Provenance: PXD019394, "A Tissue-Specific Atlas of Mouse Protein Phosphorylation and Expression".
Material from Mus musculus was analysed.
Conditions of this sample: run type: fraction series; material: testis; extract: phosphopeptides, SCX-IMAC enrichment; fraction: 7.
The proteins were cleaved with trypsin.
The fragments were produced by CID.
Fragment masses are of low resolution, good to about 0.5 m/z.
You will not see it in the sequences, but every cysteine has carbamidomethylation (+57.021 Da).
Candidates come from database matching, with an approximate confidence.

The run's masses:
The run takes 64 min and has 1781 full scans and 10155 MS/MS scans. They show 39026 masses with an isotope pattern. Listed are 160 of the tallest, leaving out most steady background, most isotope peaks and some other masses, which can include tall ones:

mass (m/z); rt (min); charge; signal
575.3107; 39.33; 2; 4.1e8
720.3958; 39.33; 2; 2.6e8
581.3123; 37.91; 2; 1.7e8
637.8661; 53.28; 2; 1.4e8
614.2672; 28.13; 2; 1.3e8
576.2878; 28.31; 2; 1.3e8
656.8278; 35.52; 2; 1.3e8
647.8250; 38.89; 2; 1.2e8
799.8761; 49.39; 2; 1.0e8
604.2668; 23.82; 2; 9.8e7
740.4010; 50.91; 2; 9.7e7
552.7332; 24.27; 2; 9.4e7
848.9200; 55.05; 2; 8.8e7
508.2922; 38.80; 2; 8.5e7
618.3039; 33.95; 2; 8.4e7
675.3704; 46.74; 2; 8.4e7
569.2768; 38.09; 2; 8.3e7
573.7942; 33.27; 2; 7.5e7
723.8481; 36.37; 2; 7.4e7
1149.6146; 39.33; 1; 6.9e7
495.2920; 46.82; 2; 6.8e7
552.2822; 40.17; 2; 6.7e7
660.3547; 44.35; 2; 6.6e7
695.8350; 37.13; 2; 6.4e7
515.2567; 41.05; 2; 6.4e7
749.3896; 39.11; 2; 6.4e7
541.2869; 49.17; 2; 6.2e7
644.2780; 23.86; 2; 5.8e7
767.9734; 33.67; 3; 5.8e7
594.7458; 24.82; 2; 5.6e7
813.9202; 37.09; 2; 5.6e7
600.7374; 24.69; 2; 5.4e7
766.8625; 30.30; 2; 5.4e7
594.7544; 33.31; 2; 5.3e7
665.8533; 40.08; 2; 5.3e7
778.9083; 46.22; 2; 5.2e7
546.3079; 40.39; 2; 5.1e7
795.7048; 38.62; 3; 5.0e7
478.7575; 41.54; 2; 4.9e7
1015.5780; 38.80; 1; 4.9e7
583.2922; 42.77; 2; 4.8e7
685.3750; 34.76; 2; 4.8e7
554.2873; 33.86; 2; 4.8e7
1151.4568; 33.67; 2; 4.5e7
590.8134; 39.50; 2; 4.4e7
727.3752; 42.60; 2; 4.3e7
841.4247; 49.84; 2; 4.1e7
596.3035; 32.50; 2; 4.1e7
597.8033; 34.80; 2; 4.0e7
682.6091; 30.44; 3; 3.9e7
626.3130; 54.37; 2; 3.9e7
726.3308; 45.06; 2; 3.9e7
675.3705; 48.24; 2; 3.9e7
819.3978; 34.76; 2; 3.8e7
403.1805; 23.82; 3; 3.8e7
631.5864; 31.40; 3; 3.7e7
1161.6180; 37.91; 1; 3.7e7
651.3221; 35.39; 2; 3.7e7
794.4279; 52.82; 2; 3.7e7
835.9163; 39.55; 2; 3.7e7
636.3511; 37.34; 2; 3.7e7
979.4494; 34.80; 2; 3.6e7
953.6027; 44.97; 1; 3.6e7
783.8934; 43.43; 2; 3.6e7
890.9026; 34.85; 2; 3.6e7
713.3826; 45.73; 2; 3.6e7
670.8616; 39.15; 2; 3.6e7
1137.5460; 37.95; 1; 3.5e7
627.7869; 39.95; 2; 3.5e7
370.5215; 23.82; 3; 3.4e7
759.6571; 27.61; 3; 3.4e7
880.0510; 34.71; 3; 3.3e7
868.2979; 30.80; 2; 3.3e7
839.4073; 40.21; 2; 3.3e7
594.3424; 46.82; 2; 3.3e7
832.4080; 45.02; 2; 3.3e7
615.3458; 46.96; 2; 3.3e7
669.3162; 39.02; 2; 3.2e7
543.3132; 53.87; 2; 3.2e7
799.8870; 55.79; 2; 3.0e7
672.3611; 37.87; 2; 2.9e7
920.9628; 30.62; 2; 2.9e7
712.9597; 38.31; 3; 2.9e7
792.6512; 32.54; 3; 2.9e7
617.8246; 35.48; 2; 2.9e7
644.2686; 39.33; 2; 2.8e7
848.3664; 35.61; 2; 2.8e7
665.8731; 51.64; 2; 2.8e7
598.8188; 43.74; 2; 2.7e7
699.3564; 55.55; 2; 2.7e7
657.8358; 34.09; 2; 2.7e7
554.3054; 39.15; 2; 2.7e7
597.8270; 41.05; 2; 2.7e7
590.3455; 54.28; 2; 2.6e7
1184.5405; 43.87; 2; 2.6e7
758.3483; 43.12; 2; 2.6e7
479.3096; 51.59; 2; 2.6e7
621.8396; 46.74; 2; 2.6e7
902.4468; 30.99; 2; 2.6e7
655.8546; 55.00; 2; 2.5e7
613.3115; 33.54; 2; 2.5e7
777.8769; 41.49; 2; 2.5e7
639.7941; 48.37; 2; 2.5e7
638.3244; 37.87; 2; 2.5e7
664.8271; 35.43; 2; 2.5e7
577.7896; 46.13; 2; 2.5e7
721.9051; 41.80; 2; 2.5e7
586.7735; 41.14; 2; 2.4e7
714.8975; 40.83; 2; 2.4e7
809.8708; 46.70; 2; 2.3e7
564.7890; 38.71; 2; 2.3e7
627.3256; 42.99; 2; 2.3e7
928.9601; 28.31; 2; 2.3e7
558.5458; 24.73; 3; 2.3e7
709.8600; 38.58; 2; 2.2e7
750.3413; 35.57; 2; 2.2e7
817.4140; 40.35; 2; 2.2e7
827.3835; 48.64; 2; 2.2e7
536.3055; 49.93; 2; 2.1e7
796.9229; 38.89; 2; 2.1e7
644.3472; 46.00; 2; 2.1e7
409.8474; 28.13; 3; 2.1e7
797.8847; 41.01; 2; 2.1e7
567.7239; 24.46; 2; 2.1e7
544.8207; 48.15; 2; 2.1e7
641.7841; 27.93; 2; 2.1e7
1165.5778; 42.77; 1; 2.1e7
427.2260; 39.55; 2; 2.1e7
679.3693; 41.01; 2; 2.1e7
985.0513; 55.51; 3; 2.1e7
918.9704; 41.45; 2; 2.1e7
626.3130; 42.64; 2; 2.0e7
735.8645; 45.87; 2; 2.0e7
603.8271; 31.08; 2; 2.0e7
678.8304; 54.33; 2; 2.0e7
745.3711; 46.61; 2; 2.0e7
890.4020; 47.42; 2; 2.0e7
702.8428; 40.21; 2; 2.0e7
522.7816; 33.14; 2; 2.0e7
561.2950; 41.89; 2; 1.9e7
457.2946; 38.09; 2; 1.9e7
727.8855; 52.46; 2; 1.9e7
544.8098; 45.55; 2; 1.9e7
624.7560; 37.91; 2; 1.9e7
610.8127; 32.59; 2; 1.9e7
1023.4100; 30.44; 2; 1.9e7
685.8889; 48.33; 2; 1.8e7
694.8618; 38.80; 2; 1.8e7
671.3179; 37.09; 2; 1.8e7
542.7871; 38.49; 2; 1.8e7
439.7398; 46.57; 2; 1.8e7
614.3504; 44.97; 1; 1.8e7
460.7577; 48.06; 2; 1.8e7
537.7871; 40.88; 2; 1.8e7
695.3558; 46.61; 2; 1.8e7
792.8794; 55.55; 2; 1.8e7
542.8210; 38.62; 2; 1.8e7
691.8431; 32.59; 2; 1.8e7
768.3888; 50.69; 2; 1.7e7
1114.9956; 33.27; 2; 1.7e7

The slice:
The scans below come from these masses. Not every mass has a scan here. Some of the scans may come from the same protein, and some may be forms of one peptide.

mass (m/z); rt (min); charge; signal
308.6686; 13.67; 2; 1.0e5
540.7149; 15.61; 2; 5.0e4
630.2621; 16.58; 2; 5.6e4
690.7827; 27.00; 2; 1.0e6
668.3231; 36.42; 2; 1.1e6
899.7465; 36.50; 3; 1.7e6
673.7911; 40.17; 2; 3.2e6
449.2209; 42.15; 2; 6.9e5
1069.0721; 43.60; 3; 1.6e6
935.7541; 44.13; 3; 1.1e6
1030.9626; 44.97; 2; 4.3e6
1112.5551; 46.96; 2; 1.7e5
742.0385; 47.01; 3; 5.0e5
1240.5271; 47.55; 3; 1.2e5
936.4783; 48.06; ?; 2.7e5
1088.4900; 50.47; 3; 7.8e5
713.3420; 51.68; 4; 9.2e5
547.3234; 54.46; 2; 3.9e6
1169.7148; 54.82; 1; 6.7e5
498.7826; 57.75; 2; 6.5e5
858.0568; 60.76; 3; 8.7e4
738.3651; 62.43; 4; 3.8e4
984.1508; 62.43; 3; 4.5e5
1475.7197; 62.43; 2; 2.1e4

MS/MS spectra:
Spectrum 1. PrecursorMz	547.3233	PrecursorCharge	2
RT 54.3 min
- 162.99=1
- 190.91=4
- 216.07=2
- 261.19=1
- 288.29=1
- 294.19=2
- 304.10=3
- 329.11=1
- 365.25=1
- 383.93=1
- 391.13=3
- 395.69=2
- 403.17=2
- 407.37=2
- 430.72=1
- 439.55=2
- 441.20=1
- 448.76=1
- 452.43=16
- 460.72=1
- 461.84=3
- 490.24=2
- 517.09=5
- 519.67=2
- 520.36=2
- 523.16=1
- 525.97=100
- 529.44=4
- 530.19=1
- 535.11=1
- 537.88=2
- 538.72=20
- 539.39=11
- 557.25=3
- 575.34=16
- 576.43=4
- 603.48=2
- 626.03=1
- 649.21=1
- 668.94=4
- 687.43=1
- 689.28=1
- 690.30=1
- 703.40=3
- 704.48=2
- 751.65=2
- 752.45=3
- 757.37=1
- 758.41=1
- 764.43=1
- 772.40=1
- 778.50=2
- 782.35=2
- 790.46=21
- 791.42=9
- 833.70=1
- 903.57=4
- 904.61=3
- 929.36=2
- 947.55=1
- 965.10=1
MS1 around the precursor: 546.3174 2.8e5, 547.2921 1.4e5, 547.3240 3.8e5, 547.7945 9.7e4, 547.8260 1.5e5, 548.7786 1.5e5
Call: [+43.0058]-FLSKPIFAK, probability 80%
Protein: Glutathione S-transferase Mu 2 (Gstm2, P15626), if the peptide is right
Fragment ions: 790.46: y7, 452.43: y8(2+), 575.34: y5, 791.42: y7 M+1, 903.57: y8, 576.43: y5 M+1, 190.91: b1, 304.10: b2, 557.25: y5-H2O, 703.40: y6, 391.13: b3, 395.69: y7(2+)

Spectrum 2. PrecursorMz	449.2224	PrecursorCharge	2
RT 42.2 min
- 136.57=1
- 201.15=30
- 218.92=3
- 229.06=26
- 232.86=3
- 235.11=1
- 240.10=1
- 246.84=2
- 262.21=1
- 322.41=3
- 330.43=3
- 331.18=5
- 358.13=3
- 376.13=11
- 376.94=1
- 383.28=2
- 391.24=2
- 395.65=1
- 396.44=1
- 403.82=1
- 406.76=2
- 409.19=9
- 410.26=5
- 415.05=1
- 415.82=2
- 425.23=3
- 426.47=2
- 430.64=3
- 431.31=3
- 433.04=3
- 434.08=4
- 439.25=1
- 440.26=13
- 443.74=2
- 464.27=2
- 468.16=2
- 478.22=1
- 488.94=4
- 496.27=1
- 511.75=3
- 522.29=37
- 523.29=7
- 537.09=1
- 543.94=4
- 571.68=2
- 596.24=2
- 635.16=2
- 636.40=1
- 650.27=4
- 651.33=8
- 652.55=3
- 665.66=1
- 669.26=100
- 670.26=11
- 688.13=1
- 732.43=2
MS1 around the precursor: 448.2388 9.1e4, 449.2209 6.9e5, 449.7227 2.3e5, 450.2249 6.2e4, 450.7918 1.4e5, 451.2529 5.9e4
Call: DLFPYDK, probability 80%
Protein: Hepatoma-derived growth factor-related protein 2 (Hdgfl2, Q3UMU9), if the peptide is right
Fragment ions: 669.26: y5, 522.29: y4, 201.15: a2, 229.06: b2, 440.26: parent-H2O(2+), 376.13: b3, 670.26: y5 M+1, 651.33: y5-H2O, 523.29: y4 M+1, 425.23: y3, 358.13: b3-H2O, 376.94: b3 M+1

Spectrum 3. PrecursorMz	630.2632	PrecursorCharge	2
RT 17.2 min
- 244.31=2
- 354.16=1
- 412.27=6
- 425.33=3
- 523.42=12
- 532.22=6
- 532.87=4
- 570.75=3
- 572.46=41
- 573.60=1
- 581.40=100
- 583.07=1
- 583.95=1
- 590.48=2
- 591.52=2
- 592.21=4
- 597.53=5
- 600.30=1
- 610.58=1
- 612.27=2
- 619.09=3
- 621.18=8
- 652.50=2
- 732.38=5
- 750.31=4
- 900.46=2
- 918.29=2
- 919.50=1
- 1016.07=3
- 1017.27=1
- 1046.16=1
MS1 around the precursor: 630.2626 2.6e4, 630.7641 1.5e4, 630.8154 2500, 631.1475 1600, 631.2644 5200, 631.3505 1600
Call: RGAS[+79.9663]AASS[+79.9663]PAPK, probability 85%; else RGAS[+79.9663]AAS[+79.9663]SPAPK, probability 5%; else RGASAAS[+79.9663]S[+79.9663]PAPK, probability 5%
The fragments leave the site open.
Protein: H1.10 linker histone (H1f10, A0A991ENW0)
Fragment ions for the first candidate: 581.40: parent-H3PO4(2+), 523.42: b5, 621.18: parent-H2O(2+), 412.27: y4, 750.31: b8-H3PO4, 425.33: b5-H3PO4, 244.31: y2, 354.16: b4-H3PO4

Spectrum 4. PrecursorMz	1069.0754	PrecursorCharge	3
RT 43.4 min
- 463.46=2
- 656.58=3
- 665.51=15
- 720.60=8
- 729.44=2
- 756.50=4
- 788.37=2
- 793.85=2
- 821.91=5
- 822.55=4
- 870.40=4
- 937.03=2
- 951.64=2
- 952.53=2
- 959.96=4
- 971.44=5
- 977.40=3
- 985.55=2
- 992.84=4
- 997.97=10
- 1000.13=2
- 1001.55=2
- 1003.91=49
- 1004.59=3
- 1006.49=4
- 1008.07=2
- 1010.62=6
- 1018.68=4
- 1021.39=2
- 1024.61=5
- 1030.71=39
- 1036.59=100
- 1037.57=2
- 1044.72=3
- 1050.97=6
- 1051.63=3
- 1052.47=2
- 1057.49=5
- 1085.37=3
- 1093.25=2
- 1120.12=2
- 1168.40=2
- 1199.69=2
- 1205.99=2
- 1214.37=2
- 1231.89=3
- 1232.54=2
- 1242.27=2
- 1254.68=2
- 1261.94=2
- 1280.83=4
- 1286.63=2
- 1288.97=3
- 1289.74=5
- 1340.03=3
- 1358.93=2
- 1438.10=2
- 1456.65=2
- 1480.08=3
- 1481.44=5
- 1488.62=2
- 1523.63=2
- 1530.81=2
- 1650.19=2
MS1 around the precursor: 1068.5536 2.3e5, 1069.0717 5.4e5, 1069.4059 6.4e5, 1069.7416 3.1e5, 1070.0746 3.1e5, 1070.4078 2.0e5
Call: ASATSLS[+79.9663]GS[+79.9663]DS[+79.9663]ETEGKQPCSDDFKDAFK, probability 30%; else ASATS[+79.9663]LS[+79.9663]GSDS[+79.9663]ETEGKQPCSDDFKDAFK, probability 15%; else ASATS[+79.9663]LS[+79.9663]GS[+79.9663]DSETEGKQPCSDDFKDAFK, probability 10%; else ASATS[+79.9663]LSGS[+79.9663]DS[+79.9663]ETEGKQPCSDDFKDAFK, probability 10%
The fragments leave the site open.
Protein: Cap-specific mRNA (nucleoside-2'-O-)-methyltransferase 1 (Cmtr1, Q9DBC3), if the peptide is right
Fragment ions for the first candidate: 1036.59: parent-H3PO4(3+), 665.51: y11(2+), 720.60: y12-H2O(2+), 821.91: y14(2+), 1481.44: b27-H3PO4(2+), 1018.68: b19-H3PO4(2+), 870.40: y7, 1288.97: y22-H3PO4(2+), 1168.40: b21(2+), 985.55: y8, 937.03: y16(2+), 1456.65: b26(2+), 1232.54: y10

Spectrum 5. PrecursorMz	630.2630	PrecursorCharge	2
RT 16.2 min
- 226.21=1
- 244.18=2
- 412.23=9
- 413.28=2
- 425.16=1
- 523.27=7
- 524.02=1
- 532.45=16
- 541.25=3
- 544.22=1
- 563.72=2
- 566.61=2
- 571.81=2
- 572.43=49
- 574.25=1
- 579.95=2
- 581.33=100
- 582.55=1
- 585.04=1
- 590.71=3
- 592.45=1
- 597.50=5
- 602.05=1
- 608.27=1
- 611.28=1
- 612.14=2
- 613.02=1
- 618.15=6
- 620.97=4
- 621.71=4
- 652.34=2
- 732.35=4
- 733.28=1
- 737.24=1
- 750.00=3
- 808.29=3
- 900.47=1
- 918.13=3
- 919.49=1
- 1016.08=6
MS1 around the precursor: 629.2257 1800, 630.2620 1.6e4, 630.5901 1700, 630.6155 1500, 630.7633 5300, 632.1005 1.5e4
The same precursor as scan 3. Shared peaks include scan 3's b5, y2 and y4.
Call: RGAS[+79.9663]AASS[+79.9663]PAPK, probability 70%; else RGAS[+79.9663]AAS[+79.9663]SPAPK, probability 15%
The fragments leave the site open.
Protein: H1.10 linker histone (H1f10, A0A991ENW0)
Fragment ions for the first candidate: 581.33: parent-H3PO4(2+), 412.23: y4, 523.27: b5, 808.29: y8, 244.18: y2, 413.28: y4 M+1, 425.16: b5-H3PO4

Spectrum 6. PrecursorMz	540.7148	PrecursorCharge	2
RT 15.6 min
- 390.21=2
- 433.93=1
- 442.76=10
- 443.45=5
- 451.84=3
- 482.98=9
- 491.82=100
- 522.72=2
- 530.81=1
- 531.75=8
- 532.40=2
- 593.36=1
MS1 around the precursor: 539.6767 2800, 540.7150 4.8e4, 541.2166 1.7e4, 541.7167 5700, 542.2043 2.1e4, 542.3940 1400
Call: S[+79.9663]RSLS[+79.9663]GTGR, probability 25%; else SRS[+79.9663]LS[+79.9663]GTGR, probability 15%; else S[+79.9663]RS[+79.9663]LSGTGR, probability 15%
The fragments leave the site open.
Protein: Uncharacterized protein KIAA0930 homolog (Q3UE31), if the peptide is right
Fragment ions for the first candidate: 491.82: parent-H3PO4(2+), 531.75: parent-H2O(2+), 390.21: y4, 593.36: b5-H3PO4

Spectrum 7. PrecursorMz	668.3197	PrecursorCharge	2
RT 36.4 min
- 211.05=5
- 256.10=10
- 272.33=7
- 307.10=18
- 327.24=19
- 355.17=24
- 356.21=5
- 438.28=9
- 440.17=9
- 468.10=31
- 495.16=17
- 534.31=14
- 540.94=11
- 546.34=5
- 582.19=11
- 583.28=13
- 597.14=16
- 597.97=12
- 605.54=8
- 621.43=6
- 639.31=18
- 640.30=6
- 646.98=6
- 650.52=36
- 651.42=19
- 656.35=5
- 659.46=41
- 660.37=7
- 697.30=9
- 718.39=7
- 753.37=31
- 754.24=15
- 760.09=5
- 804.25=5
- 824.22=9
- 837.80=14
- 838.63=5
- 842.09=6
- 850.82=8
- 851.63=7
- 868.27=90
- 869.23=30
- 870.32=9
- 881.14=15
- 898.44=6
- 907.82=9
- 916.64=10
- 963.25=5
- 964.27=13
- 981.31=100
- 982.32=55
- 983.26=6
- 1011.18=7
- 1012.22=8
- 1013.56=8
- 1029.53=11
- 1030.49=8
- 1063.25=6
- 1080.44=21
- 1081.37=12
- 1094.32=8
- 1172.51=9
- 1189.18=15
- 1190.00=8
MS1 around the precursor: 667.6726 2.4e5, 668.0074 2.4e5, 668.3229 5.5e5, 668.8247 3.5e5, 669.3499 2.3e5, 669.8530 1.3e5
Call: AALVIDNGSGMCK, probability 99%
Protein: Actin, cytoplasmic 2 (Actg1, P63260)
Fragment ions: 981.31: y9, 868.27: y8, 982.32: y9 M+1, 659.46: parent-H2O(2+), 468.10: b5, 753.37: y7, 869.23: y8 M+1, 355.17: b4, 1080.44: y10, 327.24: a4, 307.10: y2, 639.31: y6, 495.16: y4, 597.14: y11(2+), 754.24: y7 M+1, 583.28: b6, 1081.37: y10 M+1, 540.94: y10(2+), 1029.53: b11, 582.19: y5, 256.10: b3, 697.30: b7, 1172.51: b12-NH3, 440.17: a5, 1030.49: b11 M+1, 898.44: b10, 640.30: y6 M+1, 356.21: b4 M+1, 963.25: y9-H2O

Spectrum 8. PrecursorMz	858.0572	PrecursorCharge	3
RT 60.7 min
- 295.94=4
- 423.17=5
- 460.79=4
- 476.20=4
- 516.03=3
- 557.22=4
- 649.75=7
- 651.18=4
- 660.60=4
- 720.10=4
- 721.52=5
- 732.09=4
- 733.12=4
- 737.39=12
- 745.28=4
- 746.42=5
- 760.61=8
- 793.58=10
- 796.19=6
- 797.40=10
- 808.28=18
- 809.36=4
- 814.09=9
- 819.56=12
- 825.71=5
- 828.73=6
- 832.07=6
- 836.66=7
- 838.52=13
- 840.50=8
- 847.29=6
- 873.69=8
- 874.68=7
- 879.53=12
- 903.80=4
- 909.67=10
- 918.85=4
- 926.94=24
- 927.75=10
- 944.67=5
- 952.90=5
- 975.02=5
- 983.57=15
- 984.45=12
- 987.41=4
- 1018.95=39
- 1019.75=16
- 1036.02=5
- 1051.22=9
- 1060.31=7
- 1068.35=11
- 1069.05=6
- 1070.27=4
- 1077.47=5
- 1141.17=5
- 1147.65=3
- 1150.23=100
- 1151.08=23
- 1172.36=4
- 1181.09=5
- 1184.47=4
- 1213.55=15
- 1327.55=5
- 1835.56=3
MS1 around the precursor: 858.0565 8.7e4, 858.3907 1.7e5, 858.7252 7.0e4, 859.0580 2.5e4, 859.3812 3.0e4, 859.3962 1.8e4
Call: LCYVALGFEQEMAT[+79.9663]AASSSSLEK, probability 98%
Protein: a variant or close relative of Actin, cytoplasmic 2 (Actg1, P63260)
Fragment ions: 1150.23: y21(2+), 1018.95: y19(2+), 926.94: y17(2+), 808.28: y8, 983.57: y18(2+), 1213.55: b22(2+), 838.52: b14-H2O(2+), 879.53: y9, 737.39: y7, 1068.35: y20(2+), 909.67: b16-H2O(2+), 760.61: y14(2+), 847.29: b14(2+), 952.90: b17-H2O(2+), 721.52: b12(2+), 1181.09: y22-H3PO4(2+), 809.36: y8 M+1, 557.22: y11-H2O(2+), 476.20: y4

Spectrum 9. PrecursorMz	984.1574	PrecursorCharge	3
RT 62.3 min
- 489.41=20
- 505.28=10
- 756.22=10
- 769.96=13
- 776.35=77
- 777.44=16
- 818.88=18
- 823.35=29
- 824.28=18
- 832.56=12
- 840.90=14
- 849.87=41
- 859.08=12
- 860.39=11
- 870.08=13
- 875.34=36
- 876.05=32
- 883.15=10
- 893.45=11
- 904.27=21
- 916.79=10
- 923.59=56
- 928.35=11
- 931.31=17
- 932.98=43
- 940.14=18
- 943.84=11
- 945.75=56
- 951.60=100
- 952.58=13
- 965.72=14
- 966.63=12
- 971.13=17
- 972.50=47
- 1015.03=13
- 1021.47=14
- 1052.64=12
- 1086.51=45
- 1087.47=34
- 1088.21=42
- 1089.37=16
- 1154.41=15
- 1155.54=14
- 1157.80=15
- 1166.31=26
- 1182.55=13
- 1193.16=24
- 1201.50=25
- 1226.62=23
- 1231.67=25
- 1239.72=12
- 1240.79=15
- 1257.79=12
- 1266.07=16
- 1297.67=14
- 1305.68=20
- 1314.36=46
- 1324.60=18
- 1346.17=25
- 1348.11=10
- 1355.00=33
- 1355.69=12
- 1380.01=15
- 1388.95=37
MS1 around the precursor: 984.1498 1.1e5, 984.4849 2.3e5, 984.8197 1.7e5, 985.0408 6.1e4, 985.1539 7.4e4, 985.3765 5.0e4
Call: NKPLS[+79.9663]PIKLT[+79.9663]PTSVLDYFGTESVQR, probability 90%
Protein: Replication factor C subunit 1 (Rfc1, P35601)
Fragment ions: 951.60: parent-H3PO4(3+), 776.35: y7, 923.59: y8, 1314.36: y11, 1086.51: y9, 932.98: b16(2+), 1088.21: b18(2+), 849.87: y15(2+), 1388.95: b24(2+), 875.34: b15(2+), 1087.47: y9 M+1, 1355.00: y23(2+), 1166.31: y20(2+), 1231.67: b21(2+), 1201.50: y10, 489.41: y4, 818.88: b14(2+), 1324.60: b23(2+), 777.44: y7 M+1, 965.72: b17-H3PO4(2+), 1182.55: b21-H3PO4(2+)

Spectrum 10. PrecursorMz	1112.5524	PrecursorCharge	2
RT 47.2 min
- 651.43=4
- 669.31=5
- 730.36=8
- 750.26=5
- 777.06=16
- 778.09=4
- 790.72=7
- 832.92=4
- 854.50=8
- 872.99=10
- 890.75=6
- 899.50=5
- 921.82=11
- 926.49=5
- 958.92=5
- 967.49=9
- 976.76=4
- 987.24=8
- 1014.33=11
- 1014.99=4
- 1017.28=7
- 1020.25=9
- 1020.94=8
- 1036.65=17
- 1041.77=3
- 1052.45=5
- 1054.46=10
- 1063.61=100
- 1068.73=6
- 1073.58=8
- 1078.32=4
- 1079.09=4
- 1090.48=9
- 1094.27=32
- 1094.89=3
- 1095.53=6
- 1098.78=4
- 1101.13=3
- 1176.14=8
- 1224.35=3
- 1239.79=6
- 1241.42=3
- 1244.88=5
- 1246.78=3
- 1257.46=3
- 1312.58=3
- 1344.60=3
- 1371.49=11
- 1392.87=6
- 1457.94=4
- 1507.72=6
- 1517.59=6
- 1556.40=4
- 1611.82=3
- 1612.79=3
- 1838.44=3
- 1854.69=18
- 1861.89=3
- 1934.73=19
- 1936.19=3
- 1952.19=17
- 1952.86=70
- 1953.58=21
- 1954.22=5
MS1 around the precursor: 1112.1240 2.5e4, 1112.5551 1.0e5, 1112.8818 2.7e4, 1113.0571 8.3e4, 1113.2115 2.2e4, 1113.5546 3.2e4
Call: SPLELGEKLS[+79.9663]PLPGGPGAGDPR, probability 99%
Protein: NGFI-A-binding protein 2 (Nab2, Q61127)
Fragment ions: 1063.61: parent-H3PO4(2+), 1952.86: b20, 1934.73: b20-H2O, 1854.69: b20-H3PO4, 1952.19: b21-H3PO4, 1036.65: b10-H3PO4, 967.49: b9, 1020.25: y21-H3PO4(2+) or y20(2+), 1090.48: y12, 854.50: b8, 1073.58: y12-NH3, 669.31: y7, 899.50: y18(2+), 1457.94: b15-H3PO4, 1344.60: b12, 1257.46: y13, 1611.82: b17-H3PO4, 1246.78: b12-H3PO4, 1612.79: b17-H3PO4 M+1

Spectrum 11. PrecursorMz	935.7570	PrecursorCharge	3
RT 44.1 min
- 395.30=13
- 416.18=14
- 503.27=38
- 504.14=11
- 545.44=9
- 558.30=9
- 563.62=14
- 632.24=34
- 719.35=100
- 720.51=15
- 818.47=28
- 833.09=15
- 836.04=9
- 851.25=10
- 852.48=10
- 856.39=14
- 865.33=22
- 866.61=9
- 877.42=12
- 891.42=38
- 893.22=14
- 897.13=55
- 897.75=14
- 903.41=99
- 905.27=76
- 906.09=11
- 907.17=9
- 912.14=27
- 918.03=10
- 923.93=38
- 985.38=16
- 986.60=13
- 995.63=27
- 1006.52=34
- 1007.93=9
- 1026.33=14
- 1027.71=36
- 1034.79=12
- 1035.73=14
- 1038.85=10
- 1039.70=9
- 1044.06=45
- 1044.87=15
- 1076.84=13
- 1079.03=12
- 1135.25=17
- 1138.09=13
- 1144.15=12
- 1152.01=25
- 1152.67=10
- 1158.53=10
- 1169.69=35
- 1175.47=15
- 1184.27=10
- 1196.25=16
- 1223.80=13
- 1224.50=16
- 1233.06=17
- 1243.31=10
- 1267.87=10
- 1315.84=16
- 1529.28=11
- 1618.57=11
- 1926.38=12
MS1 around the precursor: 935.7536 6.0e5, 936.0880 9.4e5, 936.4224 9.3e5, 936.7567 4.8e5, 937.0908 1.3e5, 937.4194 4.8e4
Call: VLQKPSVFGS[+79.9663]DSDDDETSVSESLQR, probability 50%; else VLQKPSVFGSDS[+79.9663]DDDETSVSESLQR, probability 30%; else VLQKPS[+79.9663]VFGSDSDDDETSVSESLQR, probability 15%
The fragments leave the site open.
Protein: Nuclear speckle splicing regulatory protein 1 (Nsrp1, Q5NCR9)
Fragment ions for the first candidate: 719.35: y6, 903.41: parent-H3PO4(3+), 905.27: y8, 1044.06: b19(2+), 503.27: y4, 891.42: b16-H2O(2+), 1027.71: y18(2+), 1006.52: y9, 632.24: y5, 818.47: y7, 1152.01: b21(2+), 865.33: y23(3+), 1233.06: y22(2+), 985.38: b18-H2O(2+), 720.51: y6 M+1, 416.18: y3, 1076.84: y19(2+), 504.14: y4 M+1, 906.09: y8 M+1, 1038.85: b20-H3PO4(2+), 851.25: b16-H3PO4(2+), 1184.27: y22-H3PO4(2+), 836.04: b15(2+)

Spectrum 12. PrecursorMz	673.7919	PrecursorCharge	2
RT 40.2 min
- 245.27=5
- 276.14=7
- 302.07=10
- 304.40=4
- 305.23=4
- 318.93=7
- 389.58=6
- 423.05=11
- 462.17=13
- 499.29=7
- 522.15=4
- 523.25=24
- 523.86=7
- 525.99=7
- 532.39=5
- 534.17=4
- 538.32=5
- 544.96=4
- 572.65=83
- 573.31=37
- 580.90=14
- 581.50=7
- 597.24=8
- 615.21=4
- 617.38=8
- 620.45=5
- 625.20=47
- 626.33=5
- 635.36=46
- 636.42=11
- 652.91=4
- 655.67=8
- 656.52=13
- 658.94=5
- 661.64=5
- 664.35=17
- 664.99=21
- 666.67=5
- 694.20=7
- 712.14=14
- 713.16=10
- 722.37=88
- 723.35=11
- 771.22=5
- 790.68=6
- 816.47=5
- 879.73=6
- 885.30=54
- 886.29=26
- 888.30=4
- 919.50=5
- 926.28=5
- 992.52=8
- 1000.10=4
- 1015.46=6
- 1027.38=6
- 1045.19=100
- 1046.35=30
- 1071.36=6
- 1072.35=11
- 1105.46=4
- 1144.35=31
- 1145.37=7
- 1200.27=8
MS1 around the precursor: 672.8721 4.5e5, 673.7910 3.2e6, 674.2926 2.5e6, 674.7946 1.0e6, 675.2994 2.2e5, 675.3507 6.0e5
Call: AMVCYSPDFEK, probability 99%
Protein: Glutathione S-transferase Mu 2 (Gstm2, P15626)
Fragment ions: 1045.19: y8, 722.37: y6, 572.65: y9(2+), 885.30: y7, 625.20: b5, 635.36: y5, 1144.35: y9, 1046.35: y8 M+1, 886.29: y7 M+1, 523.25: y8(2+), 664.99: parent-H2O(2+), 712.14: b6, 462.17: b4, 423.05: y3, 636.42: y5 M+1, 723.35: y6 M+1, 302.07: b3, 1200.27: b10, 597.24: a5, 1145.37: y9 M+1, 276.14: y2, 694.20: b6-H2O, 1071.36: b9, 1027.38: y8-H2O, 626.33: b5 M+1, 538.32: y4

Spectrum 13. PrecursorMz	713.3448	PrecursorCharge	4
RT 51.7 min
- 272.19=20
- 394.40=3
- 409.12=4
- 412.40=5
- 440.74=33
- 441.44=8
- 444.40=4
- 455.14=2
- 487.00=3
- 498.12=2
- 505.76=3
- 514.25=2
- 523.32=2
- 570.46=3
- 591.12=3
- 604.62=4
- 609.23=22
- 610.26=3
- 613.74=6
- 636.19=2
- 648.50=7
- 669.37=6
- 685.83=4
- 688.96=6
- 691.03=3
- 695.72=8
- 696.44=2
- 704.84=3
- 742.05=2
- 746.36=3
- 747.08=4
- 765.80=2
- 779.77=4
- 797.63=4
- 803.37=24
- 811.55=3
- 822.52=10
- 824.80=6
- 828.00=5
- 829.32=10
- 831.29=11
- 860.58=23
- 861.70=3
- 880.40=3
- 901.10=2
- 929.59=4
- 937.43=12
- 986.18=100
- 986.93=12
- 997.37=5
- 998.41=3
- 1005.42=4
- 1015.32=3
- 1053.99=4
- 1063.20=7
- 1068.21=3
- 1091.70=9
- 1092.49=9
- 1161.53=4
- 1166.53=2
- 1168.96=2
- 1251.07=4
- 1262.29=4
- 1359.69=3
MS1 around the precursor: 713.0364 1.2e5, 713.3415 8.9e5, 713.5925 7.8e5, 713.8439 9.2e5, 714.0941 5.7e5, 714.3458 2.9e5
Call: SFS[+79.9663]PKSPLELGEKLS[+79.9663]PLPGGPGAGDPR, probability 55%; else SFSPKS[+79.9663]PLELGEKLS[+79.9663]PLPGGPGAGDPR, probability 25%; else S[+79.9663]FSPKSPLELGEKLS[+79.9663]PLPGGPGAGDPR, probability 10%
The fragments leave the site open.
Protein: NGFI-A-binding protein 2 (Nab2, Q61127)
Fragment ions for the first candidate: 986.18: b17(2+), 440.74: y10(2+), 803.37: b23(3+), 860.58: b25(3+), 609.23: b5-H2O, 272.19: y2, 937.43: b17-H3PO4(2+), 822.52: b24(3+), 1091.70: b20(2+), 1063.20: b19(2+), 669.37: y7, 929.59: b16(2+), 685.83: y14(2+), 444.40: y4, 1166.53: b10

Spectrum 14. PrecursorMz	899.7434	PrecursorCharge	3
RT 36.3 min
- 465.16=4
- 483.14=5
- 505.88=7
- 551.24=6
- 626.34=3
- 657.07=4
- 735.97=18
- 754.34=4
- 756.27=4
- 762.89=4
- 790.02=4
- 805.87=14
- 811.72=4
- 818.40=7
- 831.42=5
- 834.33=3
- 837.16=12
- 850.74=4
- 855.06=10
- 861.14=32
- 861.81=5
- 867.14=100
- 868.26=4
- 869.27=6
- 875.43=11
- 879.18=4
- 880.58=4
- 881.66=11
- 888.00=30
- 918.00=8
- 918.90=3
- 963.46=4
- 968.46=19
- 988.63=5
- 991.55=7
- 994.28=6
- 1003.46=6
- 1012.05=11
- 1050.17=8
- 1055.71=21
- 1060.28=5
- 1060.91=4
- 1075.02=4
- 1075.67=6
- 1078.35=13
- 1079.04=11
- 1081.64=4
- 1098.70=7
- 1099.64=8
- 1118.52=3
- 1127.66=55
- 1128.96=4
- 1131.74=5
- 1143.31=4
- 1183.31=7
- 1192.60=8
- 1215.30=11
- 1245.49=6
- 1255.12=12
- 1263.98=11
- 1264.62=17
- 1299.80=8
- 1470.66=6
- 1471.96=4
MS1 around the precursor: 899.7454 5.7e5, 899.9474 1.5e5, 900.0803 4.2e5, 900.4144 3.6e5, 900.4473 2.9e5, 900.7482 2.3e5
Call: VAGSEGSSSTLVDYTS[+79.9663]TSSTGGSPVRK, probability 35%; else VAGSEGSSSTLVDYTSTSSTGGS[+79.9663]PVRK, probability 15%; else VAGSEGSSSTLVDYT[+79.9663]STSSTGGSPVRK, probability 15%; else VAGSEGSSSTLVDYTST[+79.9663]SSTGGSPVRK, probability 10%
The fragments leave the site open.
Protein: E3 ubiquitin-protein ligase RBBP6 (Rbbp6, P97868), if the peptide is right
Fragment ions for the first candidate: 867.14: parent-H3PO4(3+), 1127.66: y22(2+), 1055.71: y20(2+), 968.46: y18(2+), 1255.12: y25-H2O(2+), 1012.05: y19(2+), 1215.30: y25-H3PO4(2+), 1263.98: y25(2+), 918.00: y17(2+), 1050.17: y21-H3PO4(2+), 1299.80: y26(2+), 1075.67: b12, 483.14: b6-H2O, 1143.31: y23-H3PO4(2+), 754.34: y14(2+), 626.34: y6-NH3

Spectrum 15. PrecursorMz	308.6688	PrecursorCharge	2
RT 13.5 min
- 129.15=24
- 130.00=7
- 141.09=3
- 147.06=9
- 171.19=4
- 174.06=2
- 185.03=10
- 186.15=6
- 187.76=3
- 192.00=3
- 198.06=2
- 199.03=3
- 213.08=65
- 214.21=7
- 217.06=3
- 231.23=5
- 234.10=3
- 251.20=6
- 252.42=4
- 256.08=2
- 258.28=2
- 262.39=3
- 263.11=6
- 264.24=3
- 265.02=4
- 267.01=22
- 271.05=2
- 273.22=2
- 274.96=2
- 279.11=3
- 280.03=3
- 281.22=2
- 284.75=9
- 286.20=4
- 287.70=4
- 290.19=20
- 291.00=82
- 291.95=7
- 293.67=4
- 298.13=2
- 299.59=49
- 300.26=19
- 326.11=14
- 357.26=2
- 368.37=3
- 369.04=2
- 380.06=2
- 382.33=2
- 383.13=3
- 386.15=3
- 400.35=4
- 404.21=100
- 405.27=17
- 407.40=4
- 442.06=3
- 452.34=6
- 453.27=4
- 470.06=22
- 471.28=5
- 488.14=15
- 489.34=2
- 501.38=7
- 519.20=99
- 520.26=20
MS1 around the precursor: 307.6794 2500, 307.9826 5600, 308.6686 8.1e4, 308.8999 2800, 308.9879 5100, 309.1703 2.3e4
Call: unassigned

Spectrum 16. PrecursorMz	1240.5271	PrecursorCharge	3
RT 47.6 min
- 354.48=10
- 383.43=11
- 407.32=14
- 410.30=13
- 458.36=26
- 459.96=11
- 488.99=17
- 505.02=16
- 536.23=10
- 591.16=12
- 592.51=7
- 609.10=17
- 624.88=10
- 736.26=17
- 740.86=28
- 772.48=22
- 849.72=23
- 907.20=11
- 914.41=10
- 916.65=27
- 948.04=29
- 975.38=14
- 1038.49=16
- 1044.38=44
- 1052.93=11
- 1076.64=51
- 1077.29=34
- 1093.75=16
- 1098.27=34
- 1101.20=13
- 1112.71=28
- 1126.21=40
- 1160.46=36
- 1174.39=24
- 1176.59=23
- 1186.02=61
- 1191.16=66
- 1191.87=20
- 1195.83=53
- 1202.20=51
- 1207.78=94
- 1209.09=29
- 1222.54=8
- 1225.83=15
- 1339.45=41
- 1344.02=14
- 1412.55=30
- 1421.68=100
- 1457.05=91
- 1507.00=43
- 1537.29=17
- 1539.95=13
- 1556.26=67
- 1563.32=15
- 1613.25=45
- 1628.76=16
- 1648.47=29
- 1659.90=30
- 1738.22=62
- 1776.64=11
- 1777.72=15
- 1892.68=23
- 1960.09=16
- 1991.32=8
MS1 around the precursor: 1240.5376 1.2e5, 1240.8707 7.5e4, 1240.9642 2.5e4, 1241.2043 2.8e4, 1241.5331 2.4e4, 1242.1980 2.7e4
Call: YMAENPTAGVVQEEEEDNLEYDS[+79.9663]DGNPIAPSKK, probability 40%; else YMAENPTAGVVQEEEEDNLEYDSDGNPIAPS[+79.9663]KK, probability 40%; else YMAENPTAGVVQEEEEDNLEY[+79.9663]DSDGNPIAPSKK, probability 5%
The fragments leave the site open.
Protein: ATP-dependent RNA helicase DDX42 (Ddx42, Q810A7)
Fragment ions for the first candidate: 1421.68: y25(2+), 1207.78: parent-H3PO4(3+), 1457.05: y26(2+), 1556.26: y28(2+), 1738.22: b32-H3PO4(2+), 1613.25: y29(2+), 1648.47: b15, 1892.68: b17, 1176.59: y11-NH3, 609.10: b5, 736.26: y13(2+), 1628.76: y30-H3PO4(2+), 1777.72: b16, 1344.02: y23(2+) or y24-H3PO4(2+), 1101.20: y19(2+), 591.16: b5-H2O, 914.41: y16(2+), 592.51: b5-NH3

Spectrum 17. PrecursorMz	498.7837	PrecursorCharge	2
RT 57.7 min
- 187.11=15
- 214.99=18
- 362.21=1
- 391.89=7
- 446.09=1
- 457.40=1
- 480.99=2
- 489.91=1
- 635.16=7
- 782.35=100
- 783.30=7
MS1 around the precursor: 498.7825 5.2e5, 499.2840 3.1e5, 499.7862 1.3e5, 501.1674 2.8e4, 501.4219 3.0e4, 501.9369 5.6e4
Call: TIFPLFMK, probability 70%
Fragment ions: 782.35: y6, 214.99: b2, 187.11: a2, 635.16: y5, 391.89: y6(2+), 783.30: y6 M+1, 362.21: b3

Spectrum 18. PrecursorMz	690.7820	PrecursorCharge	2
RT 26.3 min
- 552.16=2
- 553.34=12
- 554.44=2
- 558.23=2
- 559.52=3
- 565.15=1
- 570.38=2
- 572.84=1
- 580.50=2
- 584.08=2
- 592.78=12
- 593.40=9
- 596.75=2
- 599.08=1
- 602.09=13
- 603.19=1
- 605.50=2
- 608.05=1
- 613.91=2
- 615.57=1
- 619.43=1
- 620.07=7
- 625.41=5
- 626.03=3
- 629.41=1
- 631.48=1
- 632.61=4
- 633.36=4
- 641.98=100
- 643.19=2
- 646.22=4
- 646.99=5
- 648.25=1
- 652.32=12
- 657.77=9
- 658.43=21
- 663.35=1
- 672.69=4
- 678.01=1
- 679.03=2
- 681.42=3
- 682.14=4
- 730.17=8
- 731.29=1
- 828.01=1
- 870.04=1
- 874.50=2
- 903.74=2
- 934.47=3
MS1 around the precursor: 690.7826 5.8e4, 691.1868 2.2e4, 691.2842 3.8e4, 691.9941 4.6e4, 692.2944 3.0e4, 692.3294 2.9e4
Call: none found

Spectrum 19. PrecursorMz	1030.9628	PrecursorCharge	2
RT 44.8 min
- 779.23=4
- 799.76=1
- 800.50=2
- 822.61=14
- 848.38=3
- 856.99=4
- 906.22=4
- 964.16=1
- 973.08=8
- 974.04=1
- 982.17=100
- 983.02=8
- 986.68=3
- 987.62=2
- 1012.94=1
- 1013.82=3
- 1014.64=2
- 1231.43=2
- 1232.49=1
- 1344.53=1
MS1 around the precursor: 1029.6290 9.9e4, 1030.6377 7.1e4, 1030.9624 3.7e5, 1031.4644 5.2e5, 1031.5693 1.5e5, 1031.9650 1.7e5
Call: SYS[+79.9663]SPDITQALQEEEKR, probability 50%; else SYSS[+79.9663]PDITQALQEEEKR, probability 30%
The fragments leave the site open.
Protein: Ubiquitin carboxyl-terminal hydrolase 8 (Usp8, Q80U87)
Fragment ions for the first candidate: 982.17: parent-H3PO4(2+), 822.61: y14(2+), 906.22: y15(2+), 779.23: y13(2+), 856.99: y15-H3PO4(2+), 800.50: y6-H2O

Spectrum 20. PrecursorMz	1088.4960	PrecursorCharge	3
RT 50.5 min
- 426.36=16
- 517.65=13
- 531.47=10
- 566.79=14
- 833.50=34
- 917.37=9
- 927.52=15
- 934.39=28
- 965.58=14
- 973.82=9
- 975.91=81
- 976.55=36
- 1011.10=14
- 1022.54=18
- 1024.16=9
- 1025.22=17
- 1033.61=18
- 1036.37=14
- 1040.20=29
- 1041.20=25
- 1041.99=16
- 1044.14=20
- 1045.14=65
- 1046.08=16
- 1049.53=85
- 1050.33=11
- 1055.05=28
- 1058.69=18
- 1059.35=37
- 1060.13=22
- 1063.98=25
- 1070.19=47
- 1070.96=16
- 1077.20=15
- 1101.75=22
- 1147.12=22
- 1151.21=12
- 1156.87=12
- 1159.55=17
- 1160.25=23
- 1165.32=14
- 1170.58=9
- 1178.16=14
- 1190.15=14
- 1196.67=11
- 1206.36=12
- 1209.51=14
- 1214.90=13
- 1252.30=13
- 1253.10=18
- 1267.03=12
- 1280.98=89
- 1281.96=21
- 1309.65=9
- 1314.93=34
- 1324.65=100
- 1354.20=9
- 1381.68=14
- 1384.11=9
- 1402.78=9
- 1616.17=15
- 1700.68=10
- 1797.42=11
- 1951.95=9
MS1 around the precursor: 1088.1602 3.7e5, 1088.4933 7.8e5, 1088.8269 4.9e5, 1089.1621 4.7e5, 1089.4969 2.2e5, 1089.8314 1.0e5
Call: GSDELLSGSVLSS[+79.9663]PNSNMSGMVVTANGNDSKK selected as M+1, probability 65%; else GSDELLSGSVLS[+79.9663]SPNSNMSGMVVTANGNDSKK selected as M+1, probability 5%; else GSDELLSGSVLSS[+79.9663]PNSN[+0.9840]MSGMVVTANGNDSKK, probability 5%; else GSDELLSGSVLSS[+79.9663]PN[+0.9840]SNMSGMVVTANGNDSKK, probability 5%
Protein: Polypyrimidine tract-binding protein 2 (Ptbp2, Q91Z31)
Fragment ions for the first candidate: 1324.65: y26(2+), 1280.98: y25(2+), 975.91: y19(2+), 1059.35: y20(2+), 833.50: y8, 934.39: y9, 1058.69: b11, 1033.61: y10, 1159.55: y22(2+), 927.52: y18(2+) or b10-H2O, 1209.51: y23(2+), 1165.32: b23(2+), 566.79: y11(2+), 517.65: y10(2+)

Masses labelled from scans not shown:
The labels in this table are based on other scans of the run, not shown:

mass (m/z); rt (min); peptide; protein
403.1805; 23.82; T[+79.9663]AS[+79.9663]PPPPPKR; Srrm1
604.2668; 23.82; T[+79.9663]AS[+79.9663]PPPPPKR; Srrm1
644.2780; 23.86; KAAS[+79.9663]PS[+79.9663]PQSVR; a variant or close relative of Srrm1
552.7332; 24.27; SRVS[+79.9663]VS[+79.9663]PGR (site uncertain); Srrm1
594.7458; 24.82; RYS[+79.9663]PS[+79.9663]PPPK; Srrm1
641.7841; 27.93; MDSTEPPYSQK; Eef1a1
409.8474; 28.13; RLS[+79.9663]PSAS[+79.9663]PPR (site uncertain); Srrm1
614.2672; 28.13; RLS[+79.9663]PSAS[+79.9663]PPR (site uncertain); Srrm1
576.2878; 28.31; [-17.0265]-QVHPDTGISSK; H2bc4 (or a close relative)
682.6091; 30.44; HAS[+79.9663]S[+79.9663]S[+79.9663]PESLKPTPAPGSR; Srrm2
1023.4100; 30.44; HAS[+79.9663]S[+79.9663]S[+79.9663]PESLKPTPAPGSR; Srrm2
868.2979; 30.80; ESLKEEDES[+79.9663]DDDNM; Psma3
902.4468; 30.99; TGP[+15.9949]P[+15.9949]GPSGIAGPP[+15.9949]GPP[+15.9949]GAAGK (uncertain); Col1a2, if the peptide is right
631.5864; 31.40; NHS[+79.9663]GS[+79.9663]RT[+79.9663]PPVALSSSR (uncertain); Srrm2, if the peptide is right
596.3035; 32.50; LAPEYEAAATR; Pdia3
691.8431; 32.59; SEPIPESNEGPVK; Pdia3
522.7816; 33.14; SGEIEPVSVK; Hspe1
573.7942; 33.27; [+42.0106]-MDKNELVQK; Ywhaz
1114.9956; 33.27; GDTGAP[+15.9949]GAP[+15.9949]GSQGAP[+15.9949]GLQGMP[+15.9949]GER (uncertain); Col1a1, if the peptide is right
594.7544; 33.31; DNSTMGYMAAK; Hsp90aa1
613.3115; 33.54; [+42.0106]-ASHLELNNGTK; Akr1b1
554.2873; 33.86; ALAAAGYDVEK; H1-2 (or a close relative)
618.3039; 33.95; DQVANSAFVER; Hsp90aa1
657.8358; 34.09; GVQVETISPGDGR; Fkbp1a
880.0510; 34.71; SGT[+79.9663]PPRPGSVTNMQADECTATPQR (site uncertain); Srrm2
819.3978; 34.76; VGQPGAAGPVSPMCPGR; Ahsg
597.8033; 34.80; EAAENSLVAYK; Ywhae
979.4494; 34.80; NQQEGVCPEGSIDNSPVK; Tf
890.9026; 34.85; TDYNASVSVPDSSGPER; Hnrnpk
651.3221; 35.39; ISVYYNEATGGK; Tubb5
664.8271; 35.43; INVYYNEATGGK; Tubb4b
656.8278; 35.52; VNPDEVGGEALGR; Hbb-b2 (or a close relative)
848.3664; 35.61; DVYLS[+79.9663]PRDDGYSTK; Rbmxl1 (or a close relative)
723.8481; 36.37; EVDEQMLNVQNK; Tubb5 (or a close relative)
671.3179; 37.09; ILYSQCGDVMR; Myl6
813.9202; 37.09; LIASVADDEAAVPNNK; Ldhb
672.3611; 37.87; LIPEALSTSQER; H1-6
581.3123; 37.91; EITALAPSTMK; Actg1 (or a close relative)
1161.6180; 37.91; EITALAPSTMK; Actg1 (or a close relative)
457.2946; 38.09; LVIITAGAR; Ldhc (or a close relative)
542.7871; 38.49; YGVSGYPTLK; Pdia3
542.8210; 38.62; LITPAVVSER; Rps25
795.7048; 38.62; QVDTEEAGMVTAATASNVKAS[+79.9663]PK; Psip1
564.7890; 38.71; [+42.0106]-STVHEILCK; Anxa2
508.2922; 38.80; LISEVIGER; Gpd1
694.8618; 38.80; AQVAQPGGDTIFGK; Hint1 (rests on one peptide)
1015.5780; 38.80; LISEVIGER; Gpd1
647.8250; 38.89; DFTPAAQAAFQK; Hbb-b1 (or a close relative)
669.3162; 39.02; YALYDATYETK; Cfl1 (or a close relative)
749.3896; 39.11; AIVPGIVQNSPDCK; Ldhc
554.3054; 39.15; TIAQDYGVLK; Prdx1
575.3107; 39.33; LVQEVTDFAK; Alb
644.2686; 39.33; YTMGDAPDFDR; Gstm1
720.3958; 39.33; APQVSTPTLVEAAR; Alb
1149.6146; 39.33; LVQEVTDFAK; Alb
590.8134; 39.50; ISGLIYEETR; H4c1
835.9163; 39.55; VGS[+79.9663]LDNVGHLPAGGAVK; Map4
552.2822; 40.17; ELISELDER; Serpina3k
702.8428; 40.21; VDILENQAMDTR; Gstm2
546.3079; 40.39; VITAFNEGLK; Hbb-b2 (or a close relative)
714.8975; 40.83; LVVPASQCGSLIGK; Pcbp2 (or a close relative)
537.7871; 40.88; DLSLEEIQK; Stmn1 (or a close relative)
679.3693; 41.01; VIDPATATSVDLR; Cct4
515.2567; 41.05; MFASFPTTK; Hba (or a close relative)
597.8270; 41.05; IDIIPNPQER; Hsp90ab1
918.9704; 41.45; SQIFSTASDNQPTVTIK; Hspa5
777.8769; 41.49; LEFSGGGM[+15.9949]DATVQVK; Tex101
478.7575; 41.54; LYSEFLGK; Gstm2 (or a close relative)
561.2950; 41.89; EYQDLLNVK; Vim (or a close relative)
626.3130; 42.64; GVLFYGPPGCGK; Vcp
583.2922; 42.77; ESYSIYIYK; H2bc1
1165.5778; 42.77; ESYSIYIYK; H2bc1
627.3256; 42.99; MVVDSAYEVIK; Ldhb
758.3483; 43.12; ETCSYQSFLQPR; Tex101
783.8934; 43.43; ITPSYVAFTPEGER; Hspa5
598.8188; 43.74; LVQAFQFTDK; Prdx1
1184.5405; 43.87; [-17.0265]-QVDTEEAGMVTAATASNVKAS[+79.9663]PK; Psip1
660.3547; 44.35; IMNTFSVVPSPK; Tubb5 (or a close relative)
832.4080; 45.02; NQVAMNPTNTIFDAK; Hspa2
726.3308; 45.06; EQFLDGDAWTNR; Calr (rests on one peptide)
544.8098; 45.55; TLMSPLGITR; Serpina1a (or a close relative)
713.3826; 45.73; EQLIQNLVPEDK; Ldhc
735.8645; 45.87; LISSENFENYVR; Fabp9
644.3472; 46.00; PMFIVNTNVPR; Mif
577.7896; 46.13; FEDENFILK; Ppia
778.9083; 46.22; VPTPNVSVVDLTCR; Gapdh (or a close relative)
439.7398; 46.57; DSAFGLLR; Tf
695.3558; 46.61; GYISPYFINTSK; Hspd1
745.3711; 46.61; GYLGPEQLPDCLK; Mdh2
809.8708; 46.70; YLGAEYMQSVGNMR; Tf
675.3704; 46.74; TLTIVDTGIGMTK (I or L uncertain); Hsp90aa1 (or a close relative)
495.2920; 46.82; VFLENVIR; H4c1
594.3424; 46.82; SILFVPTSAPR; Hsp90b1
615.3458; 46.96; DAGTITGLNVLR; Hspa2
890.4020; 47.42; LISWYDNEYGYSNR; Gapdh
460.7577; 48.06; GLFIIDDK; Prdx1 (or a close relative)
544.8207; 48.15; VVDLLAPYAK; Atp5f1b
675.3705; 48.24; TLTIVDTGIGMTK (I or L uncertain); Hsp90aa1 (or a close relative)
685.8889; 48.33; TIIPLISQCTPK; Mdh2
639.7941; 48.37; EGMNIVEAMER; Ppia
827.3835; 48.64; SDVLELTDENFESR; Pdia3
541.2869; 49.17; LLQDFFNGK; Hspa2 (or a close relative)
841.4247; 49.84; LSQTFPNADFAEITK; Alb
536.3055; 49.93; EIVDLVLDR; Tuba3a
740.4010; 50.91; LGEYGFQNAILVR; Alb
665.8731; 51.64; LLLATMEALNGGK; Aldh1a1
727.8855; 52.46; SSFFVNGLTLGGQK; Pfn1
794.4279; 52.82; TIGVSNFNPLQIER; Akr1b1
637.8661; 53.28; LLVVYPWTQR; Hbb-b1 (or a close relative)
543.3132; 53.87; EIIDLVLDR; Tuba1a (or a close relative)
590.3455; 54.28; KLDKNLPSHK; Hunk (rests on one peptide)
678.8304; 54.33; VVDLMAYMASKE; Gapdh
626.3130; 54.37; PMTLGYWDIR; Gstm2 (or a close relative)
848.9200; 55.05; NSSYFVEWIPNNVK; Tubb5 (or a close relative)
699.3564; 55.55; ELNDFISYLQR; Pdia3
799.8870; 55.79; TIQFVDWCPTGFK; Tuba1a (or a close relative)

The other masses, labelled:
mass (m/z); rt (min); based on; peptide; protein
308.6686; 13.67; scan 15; unknown; -
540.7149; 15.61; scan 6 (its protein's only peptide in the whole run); S[+79.9663]RSLS[+79.9663]GTGR (only a guess); Uncharacterized protein KIAA0930 homolog (Q3UE31), if the peptide is right (rests on one peptide)
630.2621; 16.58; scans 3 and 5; RGAS[+79.9663]AASS[+79.9663]PAPK (site uncertain); H1f10
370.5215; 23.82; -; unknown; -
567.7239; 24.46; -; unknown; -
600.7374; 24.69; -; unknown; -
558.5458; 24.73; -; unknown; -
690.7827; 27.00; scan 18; unknown; -
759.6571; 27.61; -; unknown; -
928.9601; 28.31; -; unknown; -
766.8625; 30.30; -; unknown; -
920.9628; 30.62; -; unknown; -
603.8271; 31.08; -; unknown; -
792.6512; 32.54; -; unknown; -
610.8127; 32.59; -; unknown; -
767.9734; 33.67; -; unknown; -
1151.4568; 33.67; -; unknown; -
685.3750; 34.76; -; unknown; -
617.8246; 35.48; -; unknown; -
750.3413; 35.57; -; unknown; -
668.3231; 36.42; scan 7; AALVIDNGSGMCK; Actg1
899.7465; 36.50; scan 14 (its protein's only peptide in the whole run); VAGSEGSSSTLVDYTS[+79.9663]TSSTGGSPVRK (only a guess); Rbbp6, if the peptide is right (rests on one peptide)
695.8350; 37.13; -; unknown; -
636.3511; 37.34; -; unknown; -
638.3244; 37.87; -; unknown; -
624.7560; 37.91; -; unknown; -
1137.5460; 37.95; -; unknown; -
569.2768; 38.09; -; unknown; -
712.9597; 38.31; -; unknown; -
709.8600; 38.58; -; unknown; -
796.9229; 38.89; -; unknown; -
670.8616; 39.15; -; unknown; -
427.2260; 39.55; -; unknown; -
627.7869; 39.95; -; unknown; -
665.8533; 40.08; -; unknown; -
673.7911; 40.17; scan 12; AMVCYSPDFEK; Gstm2
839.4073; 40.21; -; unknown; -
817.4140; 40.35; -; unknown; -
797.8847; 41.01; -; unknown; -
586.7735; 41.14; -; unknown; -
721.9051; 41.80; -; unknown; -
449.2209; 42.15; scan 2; DLFPYDK (uncertain); Hdgfl2, if the peptide is right
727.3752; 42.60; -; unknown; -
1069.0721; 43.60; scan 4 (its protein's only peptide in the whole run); ASATSLS[+79.9663]GS[+79.9663]DS[+79.9663]ETEGKQPCSDDFKDAFK (only a guess); Cmtr1, if the peptide is right (rests on one peptide)
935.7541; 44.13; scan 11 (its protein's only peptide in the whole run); VLQKPSVFGS[+79.9663]DSDDDETSVSESLQR (site uncertain); Nsrp1 (rests on one peptide)
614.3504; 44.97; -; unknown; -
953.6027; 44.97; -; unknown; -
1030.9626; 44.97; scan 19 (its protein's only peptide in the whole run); SYS[+79.9663]SPDITQALQEEEKR (site uncertain); Usp8 (rests on one peptide)
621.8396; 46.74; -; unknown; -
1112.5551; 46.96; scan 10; SPLELGEKLS[+79.9663]PLPGGPGAGDPR; Nab2
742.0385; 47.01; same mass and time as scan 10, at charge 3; SPLELGEKLS[+79.9663]PLPGGPGAGDPR; Nab2
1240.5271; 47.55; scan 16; YMAENPTAGVVQEEEEDNLEYDS[+79.9663]DGNPIAPSKK (site uncertain); Ddx42
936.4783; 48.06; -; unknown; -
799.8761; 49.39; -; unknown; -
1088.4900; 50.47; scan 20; GSDELLSGSVLSS[+79.9663]PNSNMSGMVVTANGNDSKK selected as M+1 (modification uncertain); Ptbp2
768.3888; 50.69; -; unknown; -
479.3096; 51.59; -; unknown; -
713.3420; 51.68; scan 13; SFS[+79.9663]PKSPLELGEKLS[+79.9663]PLPGGPGAGDPR (site uncertain); Nab2
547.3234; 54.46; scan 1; [+43.0058]-FLSKPIFAK (uncertain); Gstm2, if the peptide is right
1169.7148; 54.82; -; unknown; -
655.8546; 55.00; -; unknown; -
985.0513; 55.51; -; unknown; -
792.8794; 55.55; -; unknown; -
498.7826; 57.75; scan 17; TIFPLFMK (uncertain); -
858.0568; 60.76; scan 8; LCYVALGFEQEMAT[+79.9663]AASSSSLEK; a variant or close relative of Actg1
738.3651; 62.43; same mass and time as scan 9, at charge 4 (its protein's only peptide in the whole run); NKPLS[+79.9663]PIKLT[+79.9663]PTSVLDYFGTESVQR; Rfc1 (rests on one peptide)
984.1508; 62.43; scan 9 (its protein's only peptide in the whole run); NKPLS[+79.9663]PIKLT[+79.9663]PTSVLDYFGTESVQR; Rfc1 (rests on one peptide)
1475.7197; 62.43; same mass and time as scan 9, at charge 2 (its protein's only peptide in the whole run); NKPLS[+79.9663]PIKLT[+79.9663]PTSVLDYFGTESVQR; Rfc1 (rests on one peptide)

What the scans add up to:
- Scans 7 and 8: 2 peptides of Actin, cytoplasmic 2 (Actg1, P63260) or of its close relatives.
- Scans 10 and 13: 2 peptides of NGFI-A-binding protein 2 (Nab2, Q61127). These scans cover residues 157-183 of its 525 residues.